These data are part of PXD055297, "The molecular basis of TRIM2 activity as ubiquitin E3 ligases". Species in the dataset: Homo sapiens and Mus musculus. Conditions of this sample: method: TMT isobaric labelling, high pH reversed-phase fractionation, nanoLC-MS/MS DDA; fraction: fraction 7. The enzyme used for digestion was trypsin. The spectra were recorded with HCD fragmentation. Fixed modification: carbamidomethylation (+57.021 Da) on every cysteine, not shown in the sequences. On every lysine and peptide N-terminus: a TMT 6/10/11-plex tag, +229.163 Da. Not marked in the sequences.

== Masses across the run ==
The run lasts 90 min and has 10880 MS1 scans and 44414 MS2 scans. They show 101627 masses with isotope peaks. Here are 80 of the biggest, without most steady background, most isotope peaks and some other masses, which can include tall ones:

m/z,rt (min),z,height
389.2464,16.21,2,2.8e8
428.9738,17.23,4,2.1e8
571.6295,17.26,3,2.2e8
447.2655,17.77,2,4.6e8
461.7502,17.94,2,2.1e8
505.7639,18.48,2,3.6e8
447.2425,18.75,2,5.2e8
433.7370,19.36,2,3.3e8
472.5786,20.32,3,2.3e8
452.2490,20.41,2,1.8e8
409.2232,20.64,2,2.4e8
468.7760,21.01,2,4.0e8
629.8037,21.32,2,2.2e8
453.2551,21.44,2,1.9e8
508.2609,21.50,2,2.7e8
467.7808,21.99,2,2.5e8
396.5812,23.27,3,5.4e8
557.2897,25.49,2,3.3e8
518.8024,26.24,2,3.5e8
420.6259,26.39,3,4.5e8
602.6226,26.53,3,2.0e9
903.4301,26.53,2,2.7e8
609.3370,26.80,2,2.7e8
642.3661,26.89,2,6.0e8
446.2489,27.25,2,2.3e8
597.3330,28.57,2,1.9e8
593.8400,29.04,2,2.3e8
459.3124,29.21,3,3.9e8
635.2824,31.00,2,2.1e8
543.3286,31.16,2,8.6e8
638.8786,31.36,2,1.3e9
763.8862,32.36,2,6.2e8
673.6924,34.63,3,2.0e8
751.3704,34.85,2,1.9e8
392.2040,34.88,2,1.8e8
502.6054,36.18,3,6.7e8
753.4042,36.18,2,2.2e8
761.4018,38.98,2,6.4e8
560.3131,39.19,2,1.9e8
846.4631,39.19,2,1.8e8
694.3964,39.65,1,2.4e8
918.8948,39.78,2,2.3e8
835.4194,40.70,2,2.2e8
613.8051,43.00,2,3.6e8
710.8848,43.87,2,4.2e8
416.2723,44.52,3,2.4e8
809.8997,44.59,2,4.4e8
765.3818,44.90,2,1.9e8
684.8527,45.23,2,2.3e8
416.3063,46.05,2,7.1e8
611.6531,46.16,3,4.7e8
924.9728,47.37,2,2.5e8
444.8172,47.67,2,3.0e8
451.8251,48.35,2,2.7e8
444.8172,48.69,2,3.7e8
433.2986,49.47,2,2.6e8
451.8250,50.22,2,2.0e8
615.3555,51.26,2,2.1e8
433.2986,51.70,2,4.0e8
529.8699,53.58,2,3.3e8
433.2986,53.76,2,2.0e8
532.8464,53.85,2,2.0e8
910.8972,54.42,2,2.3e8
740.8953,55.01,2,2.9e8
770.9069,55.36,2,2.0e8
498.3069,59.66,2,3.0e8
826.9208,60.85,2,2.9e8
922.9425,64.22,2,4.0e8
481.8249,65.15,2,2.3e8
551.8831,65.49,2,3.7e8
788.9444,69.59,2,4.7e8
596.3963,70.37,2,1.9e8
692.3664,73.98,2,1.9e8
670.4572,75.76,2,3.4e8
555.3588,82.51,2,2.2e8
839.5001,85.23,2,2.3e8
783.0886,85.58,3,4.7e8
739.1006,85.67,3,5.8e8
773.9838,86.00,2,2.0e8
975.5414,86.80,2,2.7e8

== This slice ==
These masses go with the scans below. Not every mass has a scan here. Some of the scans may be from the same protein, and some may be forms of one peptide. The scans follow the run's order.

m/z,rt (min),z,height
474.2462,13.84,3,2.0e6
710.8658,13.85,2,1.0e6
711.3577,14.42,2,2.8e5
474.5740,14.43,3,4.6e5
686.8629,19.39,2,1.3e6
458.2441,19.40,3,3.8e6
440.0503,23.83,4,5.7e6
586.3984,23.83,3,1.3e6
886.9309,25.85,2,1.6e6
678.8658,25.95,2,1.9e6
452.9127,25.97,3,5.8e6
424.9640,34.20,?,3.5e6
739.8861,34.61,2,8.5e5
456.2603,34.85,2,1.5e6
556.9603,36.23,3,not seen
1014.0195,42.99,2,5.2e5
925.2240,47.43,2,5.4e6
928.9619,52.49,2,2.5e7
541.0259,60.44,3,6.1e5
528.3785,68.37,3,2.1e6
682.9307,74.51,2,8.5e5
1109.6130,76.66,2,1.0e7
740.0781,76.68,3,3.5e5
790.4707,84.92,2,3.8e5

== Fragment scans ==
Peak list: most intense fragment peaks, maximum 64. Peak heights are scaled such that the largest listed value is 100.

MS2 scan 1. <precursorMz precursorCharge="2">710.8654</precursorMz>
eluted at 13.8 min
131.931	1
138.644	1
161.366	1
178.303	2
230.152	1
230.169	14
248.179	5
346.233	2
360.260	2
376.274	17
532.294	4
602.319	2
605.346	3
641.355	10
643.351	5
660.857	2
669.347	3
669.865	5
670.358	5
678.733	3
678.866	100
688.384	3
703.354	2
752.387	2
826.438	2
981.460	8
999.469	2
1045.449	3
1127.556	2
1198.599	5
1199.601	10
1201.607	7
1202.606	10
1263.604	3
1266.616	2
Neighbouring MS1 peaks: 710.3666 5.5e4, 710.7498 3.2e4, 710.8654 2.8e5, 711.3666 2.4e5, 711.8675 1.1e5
Likeliest peptide: GSGTHM(ox)NDK
Match probability: 90%
Protein: Basigin (Bsg, P18572)
Assignments: {"whole tag": 230.169, "a_2": 346.233, "y_1": 376.274, "b_4": 532.294, "y_3": 605.346, "a_5": 641.355, "b_5": 669.347, "precursor-CH4SO^2": 678.866, "y_4-CH4SO": 688.384, "y_4": 752.387, "b_8-CH4SO": 981.460, "b_8": 1045.449}

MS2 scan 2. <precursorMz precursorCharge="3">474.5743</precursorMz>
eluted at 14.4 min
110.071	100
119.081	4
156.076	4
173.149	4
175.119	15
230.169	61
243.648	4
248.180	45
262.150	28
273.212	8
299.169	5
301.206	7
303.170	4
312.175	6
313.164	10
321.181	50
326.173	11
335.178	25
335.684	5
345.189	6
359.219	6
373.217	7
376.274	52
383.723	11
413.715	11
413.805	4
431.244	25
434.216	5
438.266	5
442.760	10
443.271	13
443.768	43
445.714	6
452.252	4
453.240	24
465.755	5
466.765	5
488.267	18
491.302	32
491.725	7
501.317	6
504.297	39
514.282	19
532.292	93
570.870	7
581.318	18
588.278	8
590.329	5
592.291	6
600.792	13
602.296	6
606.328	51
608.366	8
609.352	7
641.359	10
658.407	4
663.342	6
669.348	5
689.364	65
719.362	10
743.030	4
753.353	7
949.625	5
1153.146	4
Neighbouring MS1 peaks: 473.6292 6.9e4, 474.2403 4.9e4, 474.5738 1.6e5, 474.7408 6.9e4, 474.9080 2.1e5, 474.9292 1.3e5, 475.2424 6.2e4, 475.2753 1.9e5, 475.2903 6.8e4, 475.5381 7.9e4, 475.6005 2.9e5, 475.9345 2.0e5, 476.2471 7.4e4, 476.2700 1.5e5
Relative to scan 1, this peptide measures about 0.98 Da heavier. Recurring here: that scan's b_4, b_5 and y_1. Moved by the same mass: scan 1's y_3 to 606.328.
Likeliest peptide: GSGTHM(ox)N(deam)DK
Match probability: 99%
Protein: Basigin (Bsg, P18572)
Assignments: {"immonium H": 110.071, "whole tag": 230.169, "b_5-H2O^2": 326.173, "b_5^2": 335.178, "y_1": 376.274, "y_5-CH4SO^2": 413.715, "b_3": 431.244, "y_5^2": 445.714, "precursor-CH4SO^3": 453.240, "y_2": 491.302, "a_4": 504.297, "b_4-H2O": 514.282, "b_4": 532.292, "y_3": 606.328, "a_5": 641.359, "b_5": 669.348, "y_4-CH4SO": 689.364}

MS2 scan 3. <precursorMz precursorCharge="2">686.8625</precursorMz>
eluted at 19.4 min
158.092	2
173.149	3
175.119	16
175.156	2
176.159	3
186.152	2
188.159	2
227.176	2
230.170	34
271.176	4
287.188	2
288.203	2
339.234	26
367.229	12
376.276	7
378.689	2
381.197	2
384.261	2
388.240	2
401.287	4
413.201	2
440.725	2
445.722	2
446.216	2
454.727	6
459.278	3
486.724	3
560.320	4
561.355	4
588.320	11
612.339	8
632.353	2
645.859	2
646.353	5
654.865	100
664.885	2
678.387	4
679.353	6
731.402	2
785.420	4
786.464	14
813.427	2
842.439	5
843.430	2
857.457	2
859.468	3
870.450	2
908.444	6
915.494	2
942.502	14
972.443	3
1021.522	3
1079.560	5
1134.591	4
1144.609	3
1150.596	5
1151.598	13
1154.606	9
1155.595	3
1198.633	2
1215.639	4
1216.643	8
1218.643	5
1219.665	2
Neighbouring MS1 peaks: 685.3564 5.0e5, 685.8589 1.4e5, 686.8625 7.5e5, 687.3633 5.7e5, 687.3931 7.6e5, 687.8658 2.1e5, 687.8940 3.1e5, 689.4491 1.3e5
Likeliest peptide: HM(ox)QNSEIIR
Match probability: 99%
Protein: Cohesin subunit SA-2 (Stag2, O35638)
Assignments: {"y_1-NH3": 158.092, "y_1": 175.119, "whole tag": 230.170, "y_2-NH3": 271.176, "y_2": 288.203, "a_1": 339.234, "b_1": 367.229, "b_4^2": 378.689, "y_3-NH3": 384.261, "y_3": 401.287, "b_5-H2O^2": 413.201, "b_6^2": 486.724, "precursor-CH4SO^2": 654.865, "y_6": 731.402, "y_7-NH3": 842.439, "y_7": 859.468, "b_6-CH4SO": 908.444, "y_8-CH4SO": 942.502, "b_6": 972.443, "b_7-CH4SO": 1021.522}
Likely co-fragmented peptide: GTAEPQGQK [z=2] - y_1 376.276, b_2 388.240, b_3 459.278, y_3 561.355, b_4 588.320, y_5 786.464, b_6 813.427, b_7 870.450

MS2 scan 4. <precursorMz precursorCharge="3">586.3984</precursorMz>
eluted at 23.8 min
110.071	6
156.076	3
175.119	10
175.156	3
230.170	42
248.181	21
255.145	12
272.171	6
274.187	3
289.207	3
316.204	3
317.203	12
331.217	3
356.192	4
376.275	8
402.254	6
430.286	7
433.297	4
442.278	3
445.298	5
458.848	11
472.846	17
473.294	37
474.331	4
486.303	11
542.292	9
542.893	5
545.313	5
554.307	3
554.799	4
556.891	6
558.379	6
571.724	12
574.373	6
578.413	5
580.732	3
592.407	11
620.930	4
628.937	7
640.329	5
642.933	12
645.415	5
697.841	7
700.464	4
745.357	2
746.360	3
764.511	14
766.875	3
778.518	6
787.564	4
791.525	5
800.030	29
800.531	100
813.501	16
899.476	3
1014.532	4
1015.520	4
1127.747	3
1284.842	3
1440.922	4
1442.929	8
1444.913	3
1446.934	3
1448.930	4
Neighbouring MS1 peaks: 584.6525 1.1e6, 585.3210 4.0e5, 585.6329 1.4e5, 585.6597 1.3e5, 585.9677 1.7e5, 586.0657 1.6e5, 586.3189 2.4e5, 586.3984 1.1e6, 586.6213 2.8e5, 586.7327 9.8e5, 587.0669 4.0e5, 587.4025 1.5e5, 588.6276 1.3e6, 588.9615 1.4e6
Likeliest peptide: KKPAATPK
Match probability: 90%
Protein: Histone H1.0 (H1-0, P10922)
Assignments: {"whole tag": 230.170, "y_1": 376.275, "b_2^2": 472.846, "b_4^2": 556.891, "y_3": 574.373, "b_5^2": 592.407, "b_6^2": 642.933, "y_4": 645.415, "y_6": 813.501}

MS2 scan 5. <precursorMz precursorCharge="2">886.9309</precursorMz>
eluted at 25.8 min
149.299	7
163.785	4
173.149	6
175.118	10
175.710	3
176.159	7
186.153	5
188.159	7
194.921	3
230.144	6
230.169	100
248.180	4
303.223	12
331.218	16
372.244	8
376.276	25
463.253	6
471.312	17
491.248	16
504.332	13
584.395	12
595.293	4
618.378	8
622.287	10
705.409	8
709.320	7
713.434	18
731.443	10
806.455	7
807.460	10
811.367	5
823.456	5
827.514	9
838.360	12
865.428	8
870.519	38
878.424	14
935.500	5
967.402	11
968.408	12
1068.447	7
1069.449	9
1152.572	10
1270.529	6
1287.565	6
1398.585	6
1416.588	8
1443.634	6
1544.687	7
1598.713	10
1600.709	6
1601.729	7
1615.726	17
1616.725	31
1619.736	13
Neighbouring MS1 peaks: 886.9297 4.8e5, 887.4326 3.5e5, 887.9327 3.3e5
Likeliest peptide: TCMSEETSNQK
Match probability: 99%
Protein: Vascular endothelial zinc finger 1 (VEZF1, Q14119, Homo sapiens)
Assignments: {"whole tag": 230.169, "a_1": 303.223, "b_1": 331.218, "y_1": 376.276, "a_2": 463.253, "b_2": 491.248, "y_2": 504.332, "y_3": 618.378, "b_3": 622.287, "y_4": 705.409, "b_4": 709.320, "y_5": 806.455, "b_5": 838.360, "precursor-NH3^2": 878.424, "y_6": 935.500, "b_6": 967.402, "b_6 isotope": 968.408, "b_7": 1068.447, "b_7 isotope": 1069.449}

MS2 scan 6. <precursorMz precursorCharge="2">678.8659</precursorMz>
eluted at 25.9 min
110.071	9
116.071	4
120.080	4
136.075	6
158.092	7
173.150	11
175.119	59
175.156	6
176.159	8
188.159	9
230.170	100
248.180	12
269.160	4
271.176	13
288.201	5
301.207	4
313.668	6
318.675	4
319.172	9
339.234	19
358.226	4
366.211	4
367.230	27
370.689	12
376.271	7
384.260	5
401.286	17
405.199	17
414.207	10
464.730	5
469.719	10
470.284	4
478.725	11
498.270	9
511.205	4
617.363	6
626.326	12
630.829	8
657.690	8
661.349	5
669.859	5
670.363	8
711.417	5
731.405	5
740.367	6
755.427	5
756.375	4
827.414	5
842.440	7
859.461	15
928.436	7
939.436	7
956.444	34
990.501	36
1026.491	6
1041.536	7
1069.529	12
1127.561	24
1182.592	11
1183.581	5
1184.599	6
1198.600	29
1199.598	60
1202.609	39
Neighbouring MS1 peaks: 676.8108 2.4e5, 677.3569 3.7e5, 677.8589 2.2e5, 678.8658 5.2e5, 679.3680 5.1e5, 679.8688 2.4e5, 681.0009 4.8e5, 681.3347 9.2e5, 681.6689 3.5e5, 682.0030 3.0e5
Against scan 3, the neutral mass is about 15.99 Da lighter. Shared peaks include scan 3's b_1, y_1, y_2, y_3, y_6 and y_7. Moved by the same mass, divided by the ion's charge: that scan's b_4^2 to 370.689, b_6 to 956.444, b_6^2 to 478.725.
Likeliest peptide: HMQNSEIIR
Match probability: 99%
Protein: Cohesin subunit SA-2 (Stag2, O35638)
Assignments: {"immonium H": 110.071, "y_1-NH3": 158.092, "y_1": 175.119, "whole tag": 230.170, "y_2-NH3": 271.176, "y_2": 288.201, "a_1": 339.234, "y_6^2": 366.211, "b_1": 367.230, "b_4^2": 370.689, "y_3-NH3": 384.260, "y_3": 401.286, "b_5-H2O^2": 405.199, "b_5^2": 414.207, "b_6-H2O^2": 469.719, "b_6^2": 478.725, "b_2": 498.270, "y_5": 617.363, "b_3": 626.326, "precursor-H2O^2": 669.859, "precursor-NH3^2": 670.363, "y_6": 731.405, "b_4": 740.367, "b_5": 827.414, "y_7-NH3": 842.440, "y_7": 859.461, "b_6": 956.444, "y_8": 990.501, "a_7": 1041.536, "b_7": 1069.529}

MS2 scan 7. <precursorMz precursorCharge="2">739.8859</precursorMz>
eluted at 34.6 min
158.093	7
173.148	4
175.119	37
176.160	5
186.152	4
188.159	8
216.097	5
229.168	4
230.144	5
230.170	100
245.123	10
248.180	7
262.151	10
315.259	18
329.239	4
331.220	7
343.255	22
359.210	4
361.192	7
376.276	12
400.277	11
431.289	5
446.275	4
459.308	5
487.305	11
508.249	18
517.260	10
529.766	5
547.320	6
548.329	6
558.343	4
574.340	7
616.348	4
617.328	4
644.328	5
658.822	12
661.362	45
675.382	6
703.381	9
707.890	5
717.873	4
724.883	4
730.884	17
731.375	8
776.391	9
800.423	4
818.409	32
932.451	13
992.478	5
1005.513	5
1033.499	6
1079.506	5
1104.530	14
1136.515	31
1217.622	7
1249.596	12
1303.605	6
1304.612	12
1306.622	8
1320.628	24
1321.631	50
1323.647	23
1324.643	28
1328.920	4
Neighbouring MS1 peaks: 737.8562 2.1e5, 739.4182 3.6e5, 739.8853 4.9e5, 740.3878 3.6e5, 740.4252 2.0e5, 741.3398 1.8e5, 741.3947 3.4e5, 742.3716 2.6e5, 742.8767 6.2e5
Likeliest peptide: LGSSEDNTALSR
Match probability: 99%
Protein: Sorting nexin-1 (Snx1, Q9WV80)
Assignments: {"y_1-NH3": 158.093, "y_1": 175.119, "int(NT)": 216.097, "whole tag": 230.170, "y_2-NH3": 245.123, "y_2": 262.151, "a_1": 315.259, "b_1": 343.255, "b_2": 400.277, "y_4": 446.275, "a_3": 459.308, "b_3": 487.305, "y_5": 547.320, "b_4": 574.340, "y_6": 661.362, "b_5": 703.381, "precursor-H2O^2": 730.884, "precursor-NH3^2": 731.375, "y_7": 776.391, "b_6": 818.409, "b_7": 932.451, "b_8": 1033.499, "y_10": 1079.506, "b_9": 1104.530, "y_11": 1136.515, "b_10": 1217.622}

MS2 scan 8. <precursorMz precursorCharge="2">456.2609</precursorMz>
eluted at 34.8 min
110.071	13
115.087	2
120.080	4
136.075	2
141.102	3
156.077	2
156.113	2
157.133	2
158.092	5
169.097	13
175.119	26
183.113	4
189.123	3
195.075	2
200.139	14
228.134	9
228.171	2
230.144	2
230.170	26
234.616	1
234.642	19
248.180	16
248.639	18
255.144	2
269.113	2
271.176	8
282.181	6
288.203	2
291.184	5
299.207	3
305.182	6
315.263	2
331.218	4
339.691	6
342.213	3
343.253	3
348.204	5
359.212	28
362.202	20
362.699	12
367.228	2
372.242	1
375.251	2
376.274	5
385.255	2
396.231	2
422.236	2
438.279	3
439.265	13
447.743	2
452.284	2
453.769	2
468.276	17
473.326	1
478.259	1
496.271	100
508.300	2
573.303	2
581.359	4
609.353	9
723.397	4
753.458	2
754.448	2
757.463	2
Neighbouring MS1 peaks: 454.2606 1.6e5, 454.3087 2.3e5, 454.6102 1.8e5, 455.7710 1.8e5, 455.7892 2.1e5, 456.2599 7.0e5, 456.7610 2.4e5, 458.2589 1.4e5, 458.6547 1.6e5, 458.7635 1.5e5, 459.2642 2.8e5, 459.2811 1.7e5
Likeliest peptide: unassigned

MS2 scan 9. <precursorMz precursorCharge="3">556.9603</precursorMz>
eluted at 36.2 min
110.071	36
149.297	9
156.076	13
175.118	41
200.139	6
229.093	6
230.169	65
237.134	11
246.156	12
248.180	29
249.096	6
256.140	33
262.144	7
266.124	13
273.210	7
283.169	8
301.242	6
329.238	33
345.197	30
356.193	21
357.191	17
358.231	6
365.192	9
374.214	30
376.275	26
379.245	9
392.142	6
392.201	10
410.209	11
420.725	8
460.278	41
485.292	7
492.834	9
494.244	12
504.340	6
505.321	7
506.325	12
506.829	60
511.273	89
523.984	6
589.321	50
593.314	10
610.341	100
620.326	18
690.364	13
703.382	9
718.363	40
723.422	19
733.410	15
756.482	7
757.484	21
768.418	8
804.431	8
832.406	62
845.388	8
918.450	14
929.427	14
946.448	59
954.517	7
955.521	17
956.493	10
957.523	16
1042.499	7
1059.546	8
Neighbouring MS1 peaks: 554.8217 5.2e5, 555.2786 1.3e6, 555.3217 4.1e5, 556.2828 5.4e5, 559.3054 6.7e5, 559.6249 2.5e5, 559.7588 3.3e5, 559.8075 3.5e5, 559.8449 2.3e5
Likeliest peptide: VMEENNIVHQAR
Match probability: 99%
Protein: Oxysterol-binding protein-related protein 7 (OSBPL7, Q9BZF2, Homo sapiens)
Assignments: {"immonium H": 110.071, "y_1": 175.118, "int(NN)": 229.093, "whole tag": 230.169, "int(VH)": 237.134, "y_2": 246.156, "y_4^2": 256.140, "int(HQ)": 266.124, "a_1": 301.242, "b_1": 329.238, "y_3-NH3": 357.191, "int(VHQ)": 365.192, "y_3": 374.214, "b_2": 460.278, "y_4-NH3": 494.244, "y_4": 511.273, "b_3": 589.321, "y_5-NH3": 593.314, "y_5": 610.341, "a_4": 690.364, "b_4": 718.363, "y_6": 723.422, "b_5": 832.406, "a_6": 918.450, "b_6-NH3": 929.427, "b_6": 946.448, "b_7-NH3": 1042.499}

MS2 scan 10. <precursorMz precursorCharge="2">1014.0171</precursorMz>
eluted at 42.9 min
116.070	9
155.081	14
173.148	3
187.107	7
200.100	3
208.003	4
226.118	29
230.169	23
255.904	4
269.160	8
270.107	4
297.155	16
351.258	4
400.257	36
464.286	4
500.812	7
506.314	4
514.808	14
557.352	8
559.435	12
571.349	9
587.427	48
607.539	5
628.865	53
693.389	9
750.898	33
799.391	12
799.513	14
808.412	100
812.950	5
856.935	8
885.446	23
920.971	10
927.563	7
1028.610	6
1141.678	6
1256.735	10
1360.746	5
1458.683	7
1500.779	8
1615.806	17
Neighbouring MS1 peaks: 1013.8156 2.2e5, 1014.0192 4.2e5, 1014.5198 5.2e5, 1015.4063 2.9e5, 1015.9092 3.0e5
Likeliest peptide: KPDQTLDEDDPGAAP
Match probability: 99%
Protein: Basigin (Bsg, P18572)
Assignments: {"y_1": 116.070, "int(PG)": 155.081, "y_2": 187.107, "int(GAA)": 200.100, "int(PGA)": 226.118, "whole tag": 230.169, "int(DPG)": 270.107, "y_4-H2O": 297.155, "a_1": 559.435, "b_1": 587.427, "b_7^2": 628.865, "b_8^2": 693.389, "b_9^2": 750.898, "b_3": 799.513, "b_10^2": 808.412, "b_11^2": 856.935, "b_12^2": 885.446, "b_13^2": 920.971, "b_4": 927.563, "b_5": 1028.610, "b_6": 1141.678, "b_7": 1256.735, "b_9": 1500.779, "b_10": 1615.806}

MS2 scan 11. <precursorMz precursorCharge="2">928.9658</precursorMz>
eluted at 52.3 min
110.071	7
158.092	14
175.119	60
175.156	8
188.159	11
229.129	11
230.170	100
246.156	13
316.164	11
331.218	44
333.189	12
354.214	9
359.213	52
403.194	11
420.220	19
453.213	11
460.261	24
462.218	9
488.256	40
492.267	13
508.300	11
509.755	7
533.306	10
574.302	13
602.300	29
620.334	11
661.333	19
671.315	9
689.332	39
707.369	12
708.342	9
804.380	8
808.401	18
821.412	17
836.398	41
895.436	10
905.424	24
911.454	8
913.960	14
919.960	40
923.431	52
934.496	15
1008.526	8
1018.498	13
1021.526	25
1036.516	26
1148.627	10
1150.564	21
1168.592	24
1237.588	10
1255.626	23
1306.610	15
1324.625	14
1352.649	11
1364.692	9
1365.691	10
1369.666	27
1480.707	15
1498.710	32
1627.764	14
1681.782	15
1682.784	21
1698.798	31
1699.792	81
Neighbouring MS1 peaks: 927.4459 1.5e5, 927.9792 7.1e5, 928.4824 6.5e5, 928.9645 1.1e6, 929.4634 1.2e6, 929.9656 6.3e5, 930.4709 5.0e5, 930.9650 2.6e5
Likeliest peptide: EENSFSLNSSISSAR
Match probability: 99%
Protein: Microtubule-associated protein 2 (Map2, P20357)
Assignments: {"y_1-NH3": 158.092, "y_1": 175.119, "y_2-NH3": 229.129, "whole tag": 230.170, "y_2": 246.156, "y_3-NH3": 316.164, "a_1": 331.218, "y_3": 333.189, "b_1": 359.213, "y_4-NH3": 403.194, "y_4": 420.220, "a_2": 460.261, "b_2": 488.256, "y_5": 533.306, "a_3": 574.302, "b_3": 602.300, "y_6": 620.334, "a_4": 661.333, "b_4-H2O": 671.315, "b_4": 689.332, "y_7": 707.369, "y_8-NH3": 804.380, "a_5": 808.401, "y_8": 821.412, "b_5": 836.398, "a_6": 895.436, "b_6-H2O": 905.424, "precursor-H2O^2": 919.960, "b_6": 923.431, "y_9": 934.496, "a_7": 1008.526, "b_7-H2O": 1018.498, "y_10": 1021.526, "b_7": 1036.516, "b_8": 1150.564, "y_11": 1168.592, "b_9": 1237.588, "y_12": 1255.626, "b_10-H2O": 1306.610, "b_10": 1324.625, "y_13-NH3": 1352.649, "y_13": 1369.666, "y_14-H2O": 1480.707, "y_14": 1498.710}

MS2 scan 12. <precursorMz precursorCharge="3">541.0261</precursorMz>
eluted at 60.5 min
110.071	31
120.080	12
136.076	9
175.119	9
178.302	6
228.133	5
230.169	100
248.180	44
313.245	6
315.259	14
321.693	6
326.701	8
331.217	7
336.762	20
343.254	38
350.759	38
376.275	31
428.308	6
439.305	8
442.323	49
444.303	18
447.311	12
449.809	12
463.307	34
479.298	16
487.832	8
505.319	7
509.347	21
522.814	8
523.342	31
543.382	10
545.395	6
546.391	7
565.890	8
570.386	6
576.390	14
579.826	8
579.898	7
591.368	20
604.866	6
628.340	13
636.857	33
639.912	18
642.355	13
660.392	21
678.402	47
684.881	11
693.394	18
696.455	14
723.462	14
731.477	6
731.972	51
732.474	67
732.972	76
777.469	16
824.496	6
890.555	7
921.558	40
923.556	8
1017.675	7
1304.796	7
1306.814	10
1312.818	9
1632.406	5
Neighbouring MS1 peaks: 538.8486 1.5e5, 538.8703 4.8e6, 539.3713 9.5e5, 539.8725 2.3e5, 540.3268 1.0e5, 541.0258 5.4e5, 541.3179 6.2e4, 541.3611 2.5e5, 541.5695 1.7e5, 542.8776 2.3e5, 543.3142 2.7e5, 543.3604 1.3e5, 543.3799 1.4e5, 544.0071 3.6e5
Likeliest peptide: LKPTFISK
Match probability: 99%
Protein: Cardiolipin synthase (CMP-forming) (Crls1, Q80ZM8)
Assignments: {"immonium F": 120.080, "whole tag": 230.169, "a_1": 315.259, "b_1": 343.254, "b_2^2": 350.759, "y_1": 376.275, "b_4^2": 449.809, "y_2": 463.307, "b_5^2": 523.342, "y_3": 576.390, "y_7^2": 639.912, "y_4": 723.462, "y_6": 921.558}

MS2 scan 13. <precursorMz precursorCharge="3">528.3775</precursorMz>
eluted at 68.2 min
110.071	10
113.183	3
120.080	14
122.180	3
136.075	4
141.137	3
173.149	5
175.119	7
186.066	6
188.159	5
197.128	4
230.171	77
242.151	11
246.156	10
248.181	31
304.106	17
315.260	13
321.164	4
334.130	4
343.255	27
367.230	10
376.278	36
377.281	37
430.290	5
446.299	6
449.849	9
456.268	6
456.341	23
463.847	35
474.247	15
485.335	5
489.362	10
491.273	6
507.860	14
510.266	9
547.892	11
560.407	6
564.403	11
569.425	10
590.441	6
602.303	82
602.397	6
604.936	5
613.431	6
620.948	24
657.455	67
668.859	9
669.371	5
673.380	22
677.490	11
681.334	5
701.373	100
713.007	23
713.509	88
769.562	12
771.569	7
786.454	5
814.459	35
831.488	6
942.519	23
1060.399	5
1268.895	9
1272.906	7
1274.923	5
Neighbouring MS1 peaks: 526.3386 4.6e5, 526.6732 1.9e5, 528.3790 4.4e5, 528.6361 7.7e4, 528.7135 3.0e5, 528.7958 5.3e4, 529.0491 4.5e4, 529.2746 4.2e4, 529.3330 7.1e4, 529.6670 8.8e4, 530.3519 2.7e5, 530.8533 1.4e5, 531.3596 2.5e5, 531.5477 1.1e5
Likeliest peptide: LILKPAIK
Match probability: 95%
Protein: Microtubule-associated protein 2 (Map2, P20357)
Assignments: {"whole tag": 230.171, "a_1": 315.260, "b_1": 343.255, "y_1": 376.278, "b_2": 456.341, "b_4^2": 463.847, "y_2": 489.362, "y_5^2": 507.860, "b_6^2": 547.892, "y_6^2": 564.403, "b_3": 569.425, "y_7^2": 620.948, "y_4": 657.455}

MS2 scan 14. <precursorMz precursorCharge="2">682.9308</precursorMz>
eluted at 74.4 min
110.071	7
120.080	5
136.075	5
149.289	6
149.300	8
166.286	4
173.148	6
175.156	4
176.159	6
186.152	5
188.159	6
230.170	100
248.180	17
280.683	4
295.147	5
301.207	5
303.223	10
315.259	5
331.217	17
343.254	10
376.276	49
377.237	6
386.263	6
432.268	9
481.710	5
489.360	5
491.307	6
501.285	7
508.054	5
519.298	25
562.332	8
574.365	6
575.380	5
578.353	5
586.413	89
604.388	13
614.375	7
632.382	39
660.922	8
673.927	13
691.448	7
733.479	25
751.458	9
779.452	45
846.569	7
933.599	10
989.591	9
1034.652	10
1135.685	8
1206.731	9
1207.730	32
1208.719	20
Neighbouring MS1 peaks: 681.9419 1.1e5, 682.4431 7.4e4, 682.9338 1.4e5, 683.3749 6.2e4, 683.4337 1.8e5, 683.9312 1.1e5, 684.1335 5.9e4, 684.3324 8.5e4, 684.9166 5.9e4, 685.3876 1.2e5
Likeliest peptide: TTSLFPIK
Match probability: 99%
Protein: Sorting nexin-1 (Snx1, Q9WV80)
Assignments: {"immonium F": 120.080, "whole tag": 230.170, "a_1": 303.223, "b_1": 331.217, "y_1": 376.276, "b_2": 432.268, "y_2": 489.360, "a_3": 491.307, "b_3-H2O": 501.285, "b_3": 519.298, "y_3": 586.413, "a_4": 604.388, "b_4-H2O": 614.375, "b_4": 632.382, "precursor-H2O^2": 673.927, "y_4": 733.479, "a_5": 751.458, "b_5": 779.452, "y_5": 846.569, "y_6": 933.599, "b_7": 989.591, "y_7": 1034.652}

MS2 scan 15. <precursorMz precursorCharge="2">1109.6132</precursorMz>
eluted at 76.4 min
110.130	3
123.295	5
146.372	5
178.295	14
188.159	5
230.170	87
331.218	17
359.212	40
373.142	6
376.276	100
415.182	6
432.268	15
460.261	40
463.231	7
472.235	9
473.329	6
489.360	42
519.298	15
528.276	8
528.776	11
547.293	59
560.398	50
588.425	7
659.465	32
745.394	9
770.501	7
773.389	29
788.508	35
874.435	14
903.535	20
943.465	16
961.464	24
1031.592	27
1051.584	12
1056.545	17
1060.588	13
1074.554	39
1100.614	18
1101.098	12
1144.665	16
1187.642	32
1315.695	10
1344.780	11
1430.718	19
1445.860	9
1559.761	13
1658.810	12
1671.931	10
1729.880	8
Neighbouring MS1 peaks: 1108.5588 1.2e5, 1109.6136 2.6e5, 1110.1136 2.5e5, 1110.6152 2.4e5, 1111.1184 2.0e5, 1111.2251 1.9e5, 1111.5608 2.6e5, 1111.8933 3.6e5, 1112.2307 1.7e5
Likeliest peptide: ETSPETSLIQDEVALK
Match probability: 99%
Protein: Microtubule-associated protein 2 (Map2, P20357)
Assignments: {"whole tag": 230.170, "a_1": 331.218, "b_1": 359.212, "y_1": 376.276, "int(TSPE)": 415.182, "a_2": 432.268, "b_2": 460.261, "y_2": 489.360, "a_3": 519.298, "b_3": 547.293, "y_3": 560.398, "y_4": 659.465, "a_5": 745.394, "y_5-H2O": 770.501, "b_5": 773.389, "y_5": 788.508, "b_6": 874.435, "y_6": 903.535, "b_7-H2O": 943.465, "b_7": 961.464, "y_7": 1031.592, "b_8-H2O": 1056.545, "b_8": 1074.554, "precursor-H2O^2": 1100.614, "precursor-NH3^2": 1101.098, "y_8": 1144.665, "b_9": 1187.642, "b_10": 1315.695, "y_10": 1344.780, "b_11": 1430.718, "b_12": 1559.761, "y_13": 1671.931, "b_14": 1729.880}

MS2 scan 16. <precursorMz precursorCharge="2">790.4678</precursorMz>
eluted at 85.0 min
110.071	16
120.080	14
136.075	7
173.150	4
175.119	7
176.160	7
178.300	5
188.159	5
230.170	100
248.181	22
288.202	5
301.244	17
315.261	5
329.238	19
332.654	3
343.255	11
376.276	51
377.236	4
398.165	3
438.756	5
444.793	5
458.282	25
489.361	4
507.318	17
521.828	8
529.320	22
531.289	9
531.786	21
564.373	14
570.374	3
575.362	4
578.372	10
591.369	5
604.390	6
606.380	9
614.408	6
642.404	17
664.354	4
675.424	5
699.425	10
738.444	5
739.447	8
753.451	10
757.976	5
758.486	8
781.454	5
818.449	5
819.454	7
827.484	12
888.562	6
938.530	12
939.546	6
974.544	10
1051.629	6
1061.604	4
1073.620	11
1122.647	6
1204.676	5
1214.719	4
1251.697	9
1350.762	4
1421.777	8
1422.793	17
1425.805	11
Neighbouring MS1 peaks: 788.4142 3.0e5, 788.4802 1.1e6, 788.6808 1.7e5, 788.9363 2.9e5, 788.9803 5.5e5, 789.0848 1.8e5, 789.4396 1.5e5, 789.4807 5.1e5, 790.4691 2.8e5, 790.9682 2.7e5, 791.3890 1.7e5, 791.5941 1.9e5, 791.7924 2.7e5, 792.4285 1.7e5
Likeliest peptide: VEALGQFVMK
Match probability: 99%
Protein: Guanine nucleotide-binding protein subunit beta-5 (Gnb5, P62881)
Assignments: {"immonium F": 120.080, "whole tag": 230.170, "a_1": 301.244, "b_1": 329.238, "y_1": 376.276, "b_2": 458.282, "y_2": 507.318, "b_3": 529.320, "y_3": 606.380, "a_4": 614.408, "b_4": 642.404, "b_5": 699.425, "y_4": 753.451, "precursor-H2O^2": 781.454, "b_6": 827.484, "y_6": 938.530, "b_7": 974.544, "y_7": 1051.629, "b_8": 1073.620, "y_8": 1122.647, "b_9": 1204.676, "y_9": 1251.697}

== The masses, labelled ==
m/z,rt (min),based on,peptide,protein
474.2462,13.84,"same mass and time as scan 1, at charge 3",GSGTHM(ox)NDK,Bsg
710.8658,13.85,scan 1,GSGTHM(ox)NDK,Bsg
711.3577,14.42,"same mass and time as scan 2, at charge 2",GSGTHM(ox)N(deam)DK,Bsg
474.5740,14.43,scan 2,GSGTHM(ox)N(deam)DK,Bsg
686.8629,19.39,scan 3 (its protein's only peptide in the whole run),HM(ox)QNSEIIR,Stag2 (rests on one peptide)
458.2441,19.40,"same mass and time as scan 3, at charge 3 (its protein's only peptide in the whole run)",HM(ox)QNSEIIR,Stag2 (rests on one peptide)
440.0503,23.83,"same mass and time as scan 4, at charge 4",KKPAATPK,H1-0
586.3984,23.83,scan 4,KKPAATPK,H1-0
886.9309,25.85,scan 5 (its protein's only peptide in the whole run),TCMSEETSNQK,VEZF1 (rests on one peptide)
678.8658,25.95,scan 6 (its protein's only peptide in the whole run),HMQNSEIIR,Stag2 (rests on one peptide)
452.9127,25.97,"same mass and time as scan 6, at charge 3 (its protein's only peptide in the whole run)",HMQNSEIIR,Stag2 (rests on one peptide)
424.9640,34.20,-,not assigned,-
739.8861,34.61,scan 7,LGSSEDNTALSR,Snx1
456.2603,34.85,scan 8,not assigned,-
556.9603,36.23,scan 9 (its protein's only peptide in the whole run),VMEENNIVHQAR,OSBPL7 (rests on one peptide)
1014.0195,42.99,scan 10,KPDQTLDEDDPGAAP,Bsg
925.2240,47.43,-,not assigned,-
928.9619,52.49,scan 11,EENSFSLNSSISSAR,Map2
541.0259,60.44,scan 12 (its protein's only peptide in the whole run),LKPTFISK,Crls1 (rests on one peptide)
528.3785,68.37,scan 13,LILKPAIK,Map2
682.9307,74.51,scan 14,TTSLFPIK,Snx1
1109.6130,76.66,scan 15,ETSPETSLIQDEVALK,Map2
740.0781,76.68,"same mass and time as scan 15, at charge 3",ETSPETSLIQDEVALK,Map2
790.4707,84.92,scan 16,VEALGQFVMK,Gnb5

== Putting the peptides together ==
- Scans 1, 2 and 10: 2 peptides of Basigin (Bsg, P18572). These scans cover residues 354-368 and 371-379 of its 389 residues.
- Scans 7 and 14: 2 peptides of Sorting nexin-1 (Snx1, Q9WV80). These scans cover residues 62-69 and 354-365 of its 522 residues.
- Scans 11, 13 and 15: 3 peptides of Microtubule-associated protein 2 (Map2, P20357). These scans cover residues 1159-1174, 1490-1497 and 1564-1578 of its 1828 residues.